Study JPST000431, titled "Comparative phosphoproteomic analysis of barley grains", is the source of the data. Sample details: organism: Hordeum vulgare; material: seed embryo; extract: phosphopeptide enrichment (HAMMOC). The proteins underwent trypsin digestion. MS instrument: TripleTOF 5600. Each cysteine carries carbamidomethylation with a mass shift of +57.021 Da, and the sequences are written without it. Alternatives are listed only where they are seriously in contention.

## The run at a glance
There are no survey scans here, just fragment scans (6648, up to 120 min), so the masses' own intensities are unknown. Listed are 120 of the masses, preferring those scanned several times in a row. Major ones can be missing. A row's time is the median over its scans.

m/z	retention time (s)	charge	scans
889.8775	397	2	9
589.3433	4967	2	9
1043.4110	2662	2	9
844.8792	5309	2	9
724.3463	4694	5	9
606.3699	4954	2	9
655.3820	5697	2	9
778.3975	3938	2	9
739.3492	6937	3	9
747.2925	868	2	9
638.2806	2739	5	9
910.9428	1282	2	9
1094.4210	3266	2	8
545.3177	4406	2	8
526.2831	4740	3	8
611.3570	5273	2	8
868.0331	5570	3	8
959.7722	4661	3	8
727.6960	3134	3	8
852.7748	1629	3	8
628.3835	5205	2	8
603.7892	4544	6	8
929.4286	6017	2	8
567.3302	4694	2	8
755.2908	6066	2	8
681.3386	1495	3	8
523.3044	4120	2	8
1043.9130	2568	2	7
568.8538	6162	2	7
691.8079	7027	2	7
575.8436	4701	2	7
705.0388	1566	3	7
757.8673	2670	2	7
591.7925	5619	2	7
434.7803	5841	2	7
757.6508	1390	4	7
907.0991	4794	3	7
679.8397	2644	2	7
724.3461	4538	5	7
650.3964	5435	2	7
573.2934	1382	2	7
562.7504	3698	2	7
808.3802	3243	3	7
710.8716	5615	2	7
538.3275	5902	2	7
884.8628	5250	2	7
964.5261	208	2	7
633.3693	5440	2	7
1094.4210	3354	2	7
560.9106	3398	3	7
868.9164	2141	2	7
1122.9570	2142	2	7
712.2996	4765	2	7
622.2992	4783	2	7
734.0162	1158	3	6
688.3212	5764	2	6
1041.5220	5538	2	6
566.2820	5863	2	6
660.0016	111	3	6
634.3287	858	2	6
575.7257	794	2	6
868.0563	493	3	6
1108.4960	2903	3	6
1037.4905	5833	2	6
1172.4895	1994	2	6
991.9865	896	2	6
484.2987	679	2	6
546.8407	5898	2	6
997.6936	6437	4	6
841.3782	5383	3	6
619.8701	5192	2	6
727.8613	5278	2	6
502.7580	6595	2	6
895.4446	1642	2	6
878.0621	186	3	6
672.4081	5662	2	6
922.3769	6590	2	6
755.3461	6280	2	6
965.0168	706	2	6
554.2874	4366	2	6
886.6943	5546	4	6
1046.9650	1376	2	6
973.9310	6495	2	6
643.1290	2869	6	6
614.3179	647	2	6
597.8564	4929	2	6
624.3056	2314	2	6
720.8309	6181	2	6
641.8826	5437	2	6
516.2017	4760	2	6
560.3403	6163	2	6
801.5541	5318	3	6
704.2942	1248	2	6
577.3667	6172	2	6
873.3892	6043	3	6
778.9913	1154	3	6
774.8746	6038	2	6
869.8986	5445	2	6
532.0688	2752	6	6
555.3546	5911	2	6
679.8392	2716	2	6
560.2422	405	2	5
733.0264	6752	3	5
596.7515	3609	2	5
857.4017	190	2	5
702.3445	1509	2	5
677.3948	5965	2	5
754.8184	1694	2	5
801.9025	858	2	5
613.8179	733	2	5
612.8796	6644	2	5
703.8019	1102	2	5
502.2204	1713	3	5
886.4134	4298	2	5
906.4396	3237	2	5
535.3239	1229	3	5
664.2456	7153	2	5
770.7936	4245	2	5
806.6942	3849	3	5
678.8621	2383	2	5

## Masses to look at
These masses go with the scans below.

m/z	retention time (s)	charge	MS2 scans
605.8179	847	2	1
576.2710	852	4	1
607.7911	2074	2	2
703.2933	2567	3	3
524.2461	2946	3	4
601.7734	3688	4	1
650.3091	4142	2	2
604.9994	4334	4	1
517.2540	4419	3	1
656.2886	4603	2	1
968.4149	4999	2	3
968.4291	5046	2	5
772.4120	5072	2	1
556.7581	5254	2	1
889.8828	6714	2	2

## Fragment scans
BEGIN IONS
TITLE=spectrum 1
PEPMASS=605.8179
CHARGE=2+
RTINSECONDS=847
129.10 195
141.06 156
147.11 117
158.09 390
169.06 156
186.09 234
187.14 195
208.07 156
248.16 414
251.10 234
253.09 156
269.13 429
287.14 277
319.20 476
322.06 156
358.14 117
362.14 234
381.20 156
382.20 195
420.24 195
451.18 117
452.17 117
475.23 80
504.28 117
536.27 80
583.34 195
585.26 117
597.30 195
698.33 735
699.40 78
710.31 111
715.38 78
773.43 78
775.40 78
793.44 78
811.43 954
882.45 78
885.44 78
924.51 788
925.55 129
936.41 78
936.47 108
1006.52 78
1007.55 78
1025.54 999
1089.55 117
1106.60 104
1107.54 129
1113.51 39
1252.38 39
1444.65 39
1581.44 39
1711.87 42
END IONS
Match: NATLLDYTATK 0.99
Peak annotations: y(1)-H2O = 129.10 | y(1) = 147.11 | a(2) = 158.09 | b(2)-NH3 = 169.06 | b(2) = 186.09 | y(2) = 248.16 | b(3) = 287.14 | y(3) = 319.20 | b(4)-H2O = 382.20 | y(4) = 420.24 | int. DYTA = 451.18 | y(9)-H2O^2 = 504.28 | p-NH3^2 = 597.30 | y(6) = 698.33 | y(7) = 811.43 | y(8) = 924.51 | y(9)-H2O = 1007.55 | y(9) = 1025.54

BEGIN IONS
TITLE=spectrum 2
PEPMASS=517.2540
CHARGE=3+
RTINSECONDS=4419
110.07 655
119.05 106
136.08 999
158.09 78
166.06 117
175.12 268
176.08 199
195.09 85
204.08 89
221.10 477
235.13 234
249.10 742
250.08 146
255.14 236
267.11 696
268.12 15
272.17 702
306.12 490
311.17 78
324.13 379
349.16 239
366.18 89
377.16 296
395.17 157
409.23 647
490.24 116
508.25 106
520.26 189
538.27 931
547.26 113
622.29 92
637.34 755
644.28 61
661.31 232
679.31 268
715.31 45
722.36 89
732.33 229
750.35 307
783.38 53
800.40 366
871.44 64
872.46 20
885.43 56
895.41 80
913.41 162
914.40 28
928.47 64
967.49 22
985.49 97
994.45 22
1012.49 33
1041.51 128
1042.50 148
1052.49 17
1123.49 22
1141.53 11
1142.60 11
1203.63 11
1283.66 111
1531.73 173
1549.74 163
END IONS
Match: EHGALGGGAYVEHPR 0.99
Peak annotations: Imm-H = 110.07 | Imm-Y = 136.08 | y(1)-NH3 = 158.09 | y(1) = 175.12 | b(2)-H2O = 249.10 | y(2)-NH3 = 255.14 | b(2) = 267.11 | y(2) = 272.17 | b(3)-H2O = 306.12 | b(3) = 324.13 | b(4)-H2O = 377.16 | b(4) = 395.17 | y(3) = 409.23 | b(5)-H2O = 490.24 | b(5) = 508.25 | y(4)-H2O = 520.26 | y(4) = 538.27 | b(6)-H2O = 547.26 | b(7) = 622.29 | y(5) = 637.34 | b(8)-H2O = 661.31 | b(8) = 679.31 | b(9)-H2O = 732.33 | b(9) = 750.35 | y(6)-NH3 = 783.38 | y(6) = 800.40 | y(7) = 871.44 | b(10)-H2O = 895.41 | b(10) = 913.41 | y(8) = 928.47 | y(9)-H2O = 967.49 | y(9) = 985.49 | b(11) = 1012.49 | y(10) = 1042.50 | b(12) = 1141.53 | y(13) = 1283.66 | p = 1549.74

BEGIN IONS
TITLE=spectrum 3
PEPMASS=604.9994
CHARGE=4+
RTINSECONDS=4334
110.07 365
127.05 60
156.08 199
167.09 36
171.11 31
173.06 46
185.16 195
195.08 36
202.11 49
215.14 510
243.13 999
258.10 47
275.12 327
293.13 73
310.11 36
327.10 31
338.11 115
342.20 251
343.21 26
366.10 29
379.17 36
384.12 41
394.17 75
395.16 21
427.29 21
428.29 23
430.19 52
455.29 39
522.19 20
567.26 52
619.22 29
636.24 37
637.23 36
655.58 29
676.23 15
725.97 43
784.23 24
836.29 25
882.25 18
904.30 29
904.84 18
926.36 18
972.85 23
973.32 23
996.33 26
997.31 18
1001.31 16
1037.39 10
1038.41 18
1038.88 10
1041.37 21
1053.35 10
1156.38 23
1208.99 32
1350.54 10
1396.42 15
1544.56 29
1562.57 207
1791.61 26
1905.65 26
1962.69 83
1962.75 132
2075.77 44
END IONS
Match: LEVIGN[Deamidated]GGNPDGHDDEDDHHHH 0.70; LEVIGNGGN[Deamidated]PDGHDDEDDHHHH 0.25
Same sequence; the site is what is uncertain.
Peak annotations for the leading candidate: Imm-H = 110.07 | y(1) = 156.08 | int. IG = 171.11 | int. GN[Deamidated] = 173.06 | a(2) = 215.14 | b(2) = 243.13 | y(2)-H2O = 275.12 | y(2) = 293.13 | b(3) = 342.20 | a(4) = 427.29 | y(3) = 430.19 | b(4) = 455.29 | int. PDGHD = 522.19 | y(4) = 567.26 | y(7) = 926.36 | y(18)-H2O^2 = 972.85 | y(18)-NH3^2 = 973.32 | y(19)^2 = 1038.41 | y(8) = 1041.37 | y(9) = 1156.38 | p^2 = 1208.99 | y(13)-H2O = 1544.56 | y(13) = 1562.57 | y(17) = 1905.65 | y(18) = 1962.69 | y(19) = 2075.77

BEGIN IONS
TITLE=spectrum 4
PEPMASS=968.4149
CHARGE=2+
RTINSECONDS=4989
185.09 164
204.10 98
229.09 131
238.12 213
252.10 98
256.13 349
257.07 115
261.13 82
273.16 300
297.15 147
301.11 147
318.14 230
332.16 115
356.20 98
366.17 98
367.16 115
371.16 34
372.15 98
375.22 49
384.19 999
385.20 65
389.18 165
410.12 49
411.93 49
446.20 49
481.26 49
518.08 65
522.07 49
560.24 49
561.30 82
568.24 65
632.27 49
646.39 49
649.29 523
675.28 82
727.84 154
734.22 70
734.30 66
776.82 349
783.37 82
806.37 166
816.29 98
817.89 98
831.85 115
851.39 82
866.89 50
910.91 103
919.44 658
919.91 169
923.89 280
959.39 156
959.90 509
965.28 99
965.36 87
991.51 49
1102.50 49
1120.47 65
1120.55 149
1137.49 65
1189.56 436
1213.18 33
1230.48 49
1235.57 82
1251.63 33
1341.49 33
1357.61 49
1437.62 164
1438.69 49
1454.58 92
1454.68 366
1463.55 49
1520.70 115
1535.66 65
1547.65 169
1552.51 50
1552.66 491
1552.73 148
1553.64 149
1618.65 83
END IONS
Match: SPAQPPQREES[Phospho]PYANNA 0.99
Peak annotations: b(2) = 185.09 | y(2) = 204.10 | int. NN = 229.09 | b(3)-H2O = 238.12 | b(3) = 256.13 | int. PAQ = 297.15 | y(3)-NH3 = 301.11 | y(3) = 318.14 | int. PYA = 332.16 | b(4)-H2O = 366.17 | b(4)-NH3 = 367.16 | y(4)-NH3 = 372.15 | b(4) = 384.19 | y(4) = 389.18 | int. PYANN = 560.24 | y(6)-NH3 = 632.27 | y(6) = 649.29 | y(13)-H3PO4^2 = 727.84 | y(13)^2 = 776.82 | y(7) = 816.29 | b(15)-H3PO4^2 = 817.89 | y(14)-H2O^2 = 831.85 | p-H3PO4^2 = 919.44 | b(16)^2 = 923.89 | p-NH3^2 = 959.90 | b(9) = 991.51 | b(10) = 1120.55 | b(11)-H3PO4 = 1189.56 | y(10) = 1230.48 | y(11)-NH3 = 1341.49 | y(12)-H3PO4 = 1357.61 | y(13)-H3PO4 = 1454.68 | b(14)-H3PO4 = 1520.70 | b(13) = 1547.65 | y(13) = 1552.66

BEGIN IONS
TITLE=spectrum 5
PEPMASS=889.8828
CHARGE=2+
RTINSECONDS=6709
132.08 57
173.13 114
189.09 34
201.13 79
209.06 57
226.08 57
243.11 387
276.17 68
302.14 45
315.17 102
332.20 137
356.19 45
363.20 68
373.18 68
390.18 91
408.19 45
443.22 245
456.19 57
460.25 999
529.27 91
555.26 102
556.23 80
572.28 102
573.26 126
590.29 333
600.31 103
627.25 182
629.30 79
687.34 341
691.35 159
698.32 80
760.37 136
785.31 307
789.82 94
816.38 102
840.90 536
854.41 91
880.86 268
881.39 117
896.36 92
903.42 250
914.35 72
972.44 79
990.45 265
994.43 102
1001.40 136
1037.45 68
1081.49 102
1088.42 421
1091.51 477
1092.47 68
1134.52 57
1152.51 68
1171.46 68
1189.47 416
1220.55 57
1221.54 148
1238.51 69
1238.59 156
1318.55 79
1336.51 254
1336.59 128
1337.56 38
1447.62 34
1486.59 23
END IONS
Match: SLNQFTSSESAS[Phospho]PSTR 0.99
Peak annotations: a(2) = 173.13 | int. TS = 189.09 | b(2) = 201.13 | int. NQ = 243.11 | y(2) = 276.17 | b(3) = 315.17 | y(3) = 363.20 | b(4) = 443.22 | y(4) = 460.25 | y(5)-H3PO4 = 529.27 | b(5)-H2O = 572.28 | b(5) = 590.29 | y(6)-H3PO4 = 600.31 | y(5) = 627.25 | y(7)-H3PO4 = 687.34 | b(7)-H2O = 760.37 | y(7) = 785.31 | y(14)^2 = 789.82 | y(8)-H3PO4 = 816.38 | p-H3PO4^2 = 840.90 | p-H2O^2 = 880.86 | p-NH3^2 = 881.39 | y(8)-H2O = 896.36 | y(9)-H3PO4 = 903.42 | y(8) = 914.35 | y(10)-H3PO4 = 990.45 | b(9) = 994.43 | y(9) = 1001.40 | b(10) = 1081.49 | y(10) = 1088.42 | y(11)-H3PO4 = 1091.51 | b(11)-H2O = 1134.52 | b(11) = 1152.51 | y(11)-H2O = 1171.46 | y(11) = 1189.47 | b(12)-H3PO4 = 1221.54 | y(12)-H2O = 1318.55 | b(14)-NH3 = 1486.59

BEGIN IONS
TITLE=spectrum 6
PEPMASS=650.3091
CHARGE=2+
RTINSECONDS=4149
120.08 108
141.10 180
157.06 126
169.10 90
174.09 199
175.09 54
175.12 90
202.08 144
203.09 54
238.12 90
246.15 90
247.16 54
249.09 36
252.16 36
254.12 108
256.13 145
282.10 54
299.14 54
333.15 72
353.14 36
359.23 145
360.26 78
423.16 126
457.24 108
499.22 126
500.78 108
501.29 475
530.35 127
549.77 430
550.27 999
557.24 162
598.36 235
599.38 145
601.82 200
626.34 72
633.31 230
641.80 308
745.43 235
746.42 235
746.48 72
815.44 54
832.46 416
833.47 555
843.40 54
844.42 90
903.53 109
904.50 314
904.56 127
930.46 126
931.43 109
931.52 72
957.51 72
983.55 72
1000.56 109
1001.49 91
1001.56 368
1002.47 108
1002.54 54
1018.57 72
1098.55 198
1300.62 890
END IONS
Match: NSPASFS[Phospho]GLLAR 0.99
Peak annotations: Imm-F = 120.08 | y(1) = 175.12 | b(2) = 202.08 | y(2) = 246.15 | b(3)-NH3 = 282.10 | b(4)-NH3 = 353.14 | y(3) = 359.23 | y(10)-H3PO4^2 = 500.78 | y(10)^2 = 549.77 | y(6)-H3PO4 = 598.36 | p-NH3^2 = 641.80 | y(7)-H3PO4 = 745.43 | y(8)-H3PO4 = 832.46 | y(7) = 843.40 | y(8) = 930.46 | y(10)-H3PO4 = 1000.56 | y(9) = 1001.49 | y(10) = 1098.55

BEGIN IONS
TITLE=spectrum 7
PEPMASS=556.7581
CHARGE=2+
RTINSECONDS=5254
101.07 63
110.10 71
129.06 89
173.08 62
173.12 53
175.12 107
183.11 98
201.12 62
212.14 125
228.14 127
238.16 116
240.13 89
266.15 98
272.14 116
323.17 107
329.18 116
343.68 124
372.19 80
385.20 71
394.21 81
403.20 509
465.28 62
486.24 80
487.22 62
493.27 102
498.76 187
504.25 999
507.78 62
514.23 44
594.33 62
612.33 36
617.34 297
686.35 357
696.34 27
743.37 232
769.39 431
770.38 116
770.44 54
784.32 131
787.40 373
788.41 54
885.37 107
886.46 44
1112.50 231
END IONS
Match: GAVTS[Phospho]LTGGNR 0.99
Peak annotations: a(2) = 101.07 | b(2) = 129.06 | y(1) = 175.12 | int. VT-H2O = 183.11 | int. VT = 201.12 | y(2)-NH3 = 272.14 | b(4) = 329.18 | y(7)-H3PO4^2 = 343.68 | y(8)-H3PO4^2 = 394.21 | y(4) = 403.20 | y(5)-H2O = 486.24 | y(5)-NH3 = 487.22 | y(5) = 504.25 | p-H3PO4^2 = 507.78 | b(7)-H3PO4 = 612.33 | y(6) = 617.34 | y(7)-H3PO4 = 686.35 | y(7) = 784.32 | y(8)-H3PO4 = 787.40 | y(8) = 885.37 | y(9)-H3PO4 = 886.46 | p = 1112.50

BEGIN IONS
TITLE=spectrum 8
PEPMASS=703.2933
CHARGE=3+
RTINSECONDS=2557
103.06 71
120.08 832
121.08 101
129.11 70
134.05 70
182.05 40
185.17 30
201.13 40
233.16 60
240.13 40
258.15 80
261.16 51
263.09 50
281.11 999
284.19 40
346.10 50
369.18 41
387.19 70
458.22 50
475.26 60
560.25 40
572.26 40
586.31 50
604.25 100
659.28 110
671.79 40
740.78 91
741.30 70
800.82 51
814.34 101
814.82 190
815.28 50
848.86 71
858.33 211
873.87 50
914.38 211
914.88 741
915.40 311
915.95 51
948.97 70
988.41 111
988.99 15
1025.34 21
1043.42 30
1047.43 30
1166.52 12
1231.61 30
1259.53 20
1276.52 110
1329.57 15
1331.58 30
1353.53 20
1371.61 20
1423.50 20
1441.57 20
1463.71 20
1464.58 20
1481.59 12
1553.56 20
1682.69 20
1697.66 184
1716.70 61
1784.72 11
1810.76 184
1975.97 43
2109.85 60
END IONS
Match: KEEAKEESDDDM[Oxidation]GFSLFD 0.90
Peak annotations: b(2)-H2O = 240.13 | b(2) = 258.15 | y(2) = 281.11 | b(3) = 387.19 | b(4) = 458.22 | b(5) = 586.31 | b(13)^2 = 740.78 | b(14)^2 = 814.34 | b(16)^2 = 914.38 | b(11) = 1276.52 | b(15)-NH3 = 1697.66 | b(16)-NH3 = 1810.76

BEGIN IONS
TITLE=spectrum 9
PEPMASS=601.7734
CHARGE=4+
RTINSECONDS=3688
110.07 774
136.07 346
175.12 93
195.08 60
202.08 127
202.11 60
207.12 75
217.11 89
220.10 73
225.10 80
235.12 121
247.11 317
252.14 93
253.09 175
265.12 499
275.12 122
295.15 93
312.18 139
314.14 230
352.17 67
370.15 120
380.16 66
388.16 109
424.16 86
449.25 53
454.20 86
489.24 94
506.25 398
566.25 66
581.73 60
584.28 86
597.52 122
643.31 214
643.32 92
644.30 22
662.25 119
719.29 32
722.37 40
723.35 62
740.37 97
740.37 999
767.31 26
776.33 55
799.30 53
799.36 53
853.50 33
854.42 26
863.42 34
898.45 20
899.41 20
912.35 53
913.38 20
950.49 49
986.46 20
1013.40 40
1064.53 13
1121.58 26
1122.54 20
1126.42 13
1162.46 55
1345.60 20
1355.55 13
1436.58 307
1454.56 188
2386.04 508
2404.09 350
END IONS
Match: EYSYHHVDHDGNPLPHGHHR 0.90
Peak annotations: Imm-H = 110.07 | Imm-Y = 136.07 | y(1) = 175.12 | int. PH-CO = 207.12 | int. DH-CO = 225.10 | int. PH = 235.12 | int. DH = 253.09 | a(2) = 265.12 | y(2)-NH3 = 295.15 | y(2) = 312.18 | int. SYH-H2O = 370.15 | int. SYH = 388.16 | y(4)-NH3 = 489.24 | y(4) = 506.25 | p-NH3^4 = 597.52 | y(5) = 643.32 | b(5)-H2O = 662.25 | y(6)-NH3 = 723.35 | y(6) = 740.37 | b(13)-H2O^2 = 767.31 | b(13)^2 = 776.33 | b(6)-H2O = 799.30 | y(8) = 950.49 | b(8)-H2O = 1013.40 | y(9) = 1064.53 | y(10) = 1121.58 | b(12)-H2O = 1436.58 | b(12) = 1454.56

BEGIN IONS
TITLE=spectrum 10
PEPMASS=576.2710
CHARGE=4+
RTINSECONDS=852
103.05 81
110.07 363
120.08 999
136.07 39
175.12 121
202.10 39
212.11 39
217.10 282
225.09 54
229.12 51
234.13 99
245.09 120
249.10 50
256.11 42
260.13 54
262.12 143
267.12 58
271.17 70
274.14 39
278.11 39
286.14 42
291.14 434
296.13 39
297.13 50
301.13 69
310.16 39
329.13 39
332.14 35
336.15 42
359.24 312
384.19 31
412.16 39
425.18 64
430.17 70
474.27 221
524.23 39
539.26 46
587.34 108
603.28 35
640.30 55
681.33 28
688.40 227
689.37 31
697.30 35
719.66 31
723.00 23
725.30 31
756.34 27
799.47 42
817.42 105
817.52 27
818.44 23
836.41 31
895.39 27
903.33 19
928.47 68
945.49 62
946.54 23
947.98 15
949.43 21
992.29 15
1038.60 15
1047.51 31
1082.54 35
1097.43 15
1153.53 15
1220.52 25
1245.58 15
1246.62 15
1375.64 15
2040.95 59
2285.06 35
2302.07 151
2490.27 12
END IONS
Match: FNFSHGTHEYHQETLDALR 0.90
Peak annotations: Imm-H = 110.07 | Imm-F = 120.08 | Imm-Y = 136.07 | y(1) = 175.12 | b(2)-NH3 = 245.09 | b(2) = 262.12 | int. YH = 301.13 | y(3) = 359.24 | int. GTHE = 425.18 | int. HEY = 430.17 | y(4) = 474.27 | y(5) = 587.34 | y(6) = 688.40 | y(8)-NH3 = 928.47 | y(8) = 945.49 | y(9) = 1082.54 | b(10) = 1220.52 | y(17) = 2040.95 | p = 2302.07

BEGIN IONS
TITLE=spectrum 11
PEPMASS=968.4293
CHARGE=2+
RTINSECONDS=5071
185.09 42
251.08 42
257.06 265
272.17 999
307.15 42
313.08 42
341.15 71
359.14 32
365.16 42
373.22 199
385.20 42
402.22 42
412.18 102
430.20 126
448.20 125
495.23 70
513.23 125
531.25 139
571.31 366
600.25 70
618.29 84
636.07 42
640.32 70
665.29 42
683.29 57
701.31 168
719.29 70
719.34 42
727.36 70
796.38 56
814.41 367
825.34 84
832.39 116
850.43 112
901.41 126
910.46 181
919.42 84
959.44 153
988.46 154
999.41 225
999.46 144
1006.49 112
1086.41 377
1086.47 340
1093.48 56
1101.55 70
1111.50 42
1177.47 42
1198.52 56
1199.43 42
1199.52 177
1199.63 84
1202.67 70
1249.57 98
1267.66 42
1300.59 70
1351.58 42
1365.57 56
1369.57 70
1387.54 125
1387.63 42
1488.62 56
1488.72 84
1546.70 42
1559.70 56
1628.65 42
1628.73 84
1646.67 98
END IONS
Match: SSTTATSTLSSSSS[Phospho]PTTPR 0.85; SSTTATSTLSSSS[Phospho]SPTTPR 0.10
Same sequence; the site is what is uncertain.
Peak annotations for the leading candidate: y(2) = 272.17 | y(3) = 373.22 | b(5)-H2O = 430.20 | b(5) = 448.20 | y(5) = 571.31 | y(7)-H3PO4 = 727.36 | y(8)-H3PO4 = 814.41 | y(7) = 825.34 | b(9)-H2O = 832.39 | b(9) = 850.43 | p-H2O^2 = 959.44 | y(10)-H3PO4 = 988.46 | y(9) = 999.41 | b(12)-H2O = 1093.48 | y(11)-H3PO4 = 1101.55 | b(12) = 1111.50 | y(11) = 1199.52 | y(12) = 1300.59 | b(14) = 1365.57 | y(13) = 1387.63 | y(15) = 1559.70 | b(17)-H2O = 1646.67

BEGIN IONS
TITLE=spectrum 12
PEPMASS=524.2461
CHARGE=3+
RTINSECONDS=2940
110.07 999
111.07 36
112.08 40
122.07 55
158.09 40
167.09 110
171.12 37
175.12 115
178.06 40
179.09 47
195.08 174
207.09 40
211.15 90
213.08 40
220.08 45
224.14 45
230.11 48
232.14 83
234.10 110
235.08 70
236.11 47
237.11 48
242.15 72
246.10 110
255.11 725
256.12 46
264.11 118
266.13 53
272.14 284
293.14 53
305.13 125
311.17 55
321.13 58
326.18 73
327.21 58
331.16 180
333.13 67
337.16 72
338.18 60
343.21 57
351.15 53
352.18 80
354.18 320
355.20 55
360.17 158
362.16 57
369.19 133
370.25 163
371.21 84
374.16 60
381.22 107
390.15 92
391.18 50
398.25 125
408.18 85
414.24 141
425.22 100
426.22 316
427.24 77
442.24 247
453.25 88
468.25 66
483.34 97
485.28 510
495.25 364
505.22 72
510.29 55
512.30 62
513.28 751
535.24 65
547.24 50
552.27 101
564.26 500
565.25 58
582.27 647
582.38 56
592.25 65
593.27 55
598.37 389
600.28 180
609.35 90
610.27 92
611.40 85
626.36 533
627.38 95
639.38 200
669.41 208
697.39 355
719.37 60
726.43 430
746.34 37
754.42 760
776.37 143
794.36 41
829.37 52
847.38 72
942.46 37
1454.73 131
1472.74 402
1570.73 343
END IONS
Match: DRVAALAGHSS[Phospho]GHGR 0.90; DRVAALAGHS[Phospho]SGHGR 0.05
Same sequence; the site is what is uncertain.
Peak annotations for the leading candidate: Imm-H = 110.07 | Imm-H 13C = 111.07 | y(1)-NH3 = 158.09 | y(1) = 175.12 | y(2) = 232.14 | int. VAA = 242.15 | b(2)-NH3 = 255.11 | b(2) = 272.14 | int. RVA = 327.21 | a(3) = 343.21 | b(3)-NH3 = 354.18 | y(7)-H3PO4^2 = 360.17 | b(3) = 371.21 | int. RVAA = 398.25 | b(4)-NH3 = 425.22 | y(4) = 426.22 | b(4) = 442.24 | a(5) = 485.28 | y(5)-H3PO4 = 495.25 | b(5) = 513.28 | b(11)-H2O^2 = 564.26 | y(11)^2 = 565.25 | y(6)-H3PO4 = 582.27 | y(12)-NH3^2 = 592.25 | a(6) = 598.37 | b(6)-NH3 = 609.35 | b(6) = 626.36 | a(7) = 669.41 | b(7) = 697.39 | a(8) = 726.43 | b(8) = 754.42 | y(9)-H3PO4 = 847.38 | p = 1570.73

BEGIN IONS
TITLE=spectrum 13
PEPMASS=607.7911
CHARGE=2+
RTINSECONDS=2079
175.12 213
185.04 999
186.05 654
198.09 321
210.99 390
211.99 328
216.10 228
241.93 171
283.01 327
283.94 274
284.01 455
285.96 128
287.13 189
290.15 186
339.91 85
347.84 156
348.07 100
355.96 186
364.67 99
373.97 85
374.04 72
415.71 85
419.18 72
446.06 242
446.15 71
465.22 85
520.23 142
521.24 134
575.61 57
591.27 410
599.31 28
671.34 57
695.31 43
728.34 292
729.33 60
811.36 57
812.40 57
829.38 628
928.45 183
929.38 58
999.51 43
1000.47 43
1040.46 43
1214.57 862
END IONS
Match: GSAAVTHATEDR 0.99
Peak annotations: y(1) = 175.12 | b(3)-H2O = 198.09 | b(3) = 216.10 | b(4) = 287.13 | y(2) = 290.15 | y(6)^2 = 364.67 | y(3) = 419.18 | y(4) = 520.23 | y(5) = 591.27 | y(6) = 728.34 | y(7)-H2O = 811.36 | y(7) = 829.38 | y(8) = 928.45 | b(11) = 1040.46 | p = 1214.57

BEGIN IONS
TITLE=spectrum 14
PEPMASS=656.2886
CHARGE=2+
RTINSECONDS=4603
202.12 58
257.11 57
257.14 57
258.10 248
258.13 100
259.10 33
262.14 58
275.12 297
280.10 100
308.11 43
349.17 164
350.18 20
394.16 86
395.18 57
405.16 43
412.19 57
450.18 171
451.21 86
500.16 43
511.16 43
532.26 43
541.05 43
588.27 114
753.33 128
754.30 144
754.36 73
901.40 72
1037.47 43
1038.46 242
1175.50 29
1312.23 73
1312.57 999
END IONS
Match: HHHFPCFSDK 0.70; something unlisted 0.30
Peak annotations: b(2)-H2O = 257.11 | y(2) = 262.14 | b(2) = 275.12 | y(3) = 349.17 | y(6) = 753.33

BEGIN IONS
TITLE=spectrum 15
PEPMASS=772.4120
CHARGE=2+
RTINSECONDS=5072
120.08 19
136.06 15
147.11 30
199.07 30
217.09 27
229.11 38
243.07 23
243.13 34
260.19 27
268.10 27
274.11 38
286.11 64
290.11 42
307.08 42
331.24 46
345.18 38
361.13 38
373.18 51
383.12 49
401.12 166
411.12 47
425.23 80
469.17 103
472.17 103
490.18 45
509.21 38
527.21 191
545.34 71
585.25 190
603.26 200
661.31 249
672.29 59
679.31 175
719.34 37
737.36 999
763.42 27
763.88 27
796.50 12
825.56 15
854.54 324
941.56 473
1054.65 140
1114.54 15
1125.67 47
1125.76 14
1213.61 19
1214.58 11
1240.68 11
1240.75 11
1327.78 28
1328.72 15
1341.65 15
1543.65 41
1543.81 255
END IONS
Match: ESSDALSPLVDVALK 0.99
Peak annotations: y(1) = 147.11 | b(2)-H2O = 199.07 | y(2) = 260.19 | b(3)-H2O = 286.11 | b(4)-H2O = 401.12 | b(5)-H2O = 472.17 | b(5) = 490.18 | b(6)-H2O = 585.25 | b(6) = 603.26 | b(7)-H2O = 672.29 | p-H2O^2 = 763.42 | y(8) = 854.54 | y(9) = 941.56 | y(10) = 1054.65 | b(11) = 1114.54 | y(11) = 1125.67 | b(12) = 1213.61 | p = 1543.81

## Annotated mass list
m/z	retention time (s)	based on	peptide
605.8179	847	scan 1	NATLLDYTATK
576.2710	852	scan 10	FNFSHGTHEYHQETLDALR
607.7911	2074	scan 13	GSAAVTHATEDR
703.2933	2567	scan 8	KEEAKEESDDDM[Oxidation]GFSLFD
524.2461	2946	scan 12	DRVAALAGHSS[Phospho]GHGR (site uncertain)
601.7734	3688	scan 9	EYSYHHVDHDGNPLPHGHHR
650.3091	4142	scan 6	NSPASFS[Phospho]GLLAR
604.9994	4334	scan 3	LEVIGN[Deamidated]GGNPDGHDDEDDHHHH (site uncertain)
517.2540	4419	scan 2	EHGALGGGAYVEHPR
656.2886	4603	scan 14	HHHFPCFSDK (uncertain)
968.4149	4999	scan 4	SPAQPPQREES[Phospho]PYANNA
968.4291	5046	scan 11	SSTTATSTLSSSSS[Phospho]PTTPR (site uncertain)
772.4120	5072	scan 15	ESSDALSPLVDVALK
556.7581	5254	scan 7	GAVTS[Phospho]LTGGNR
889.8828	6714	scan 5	SLNQFTSSESAS[Phospho]PSTR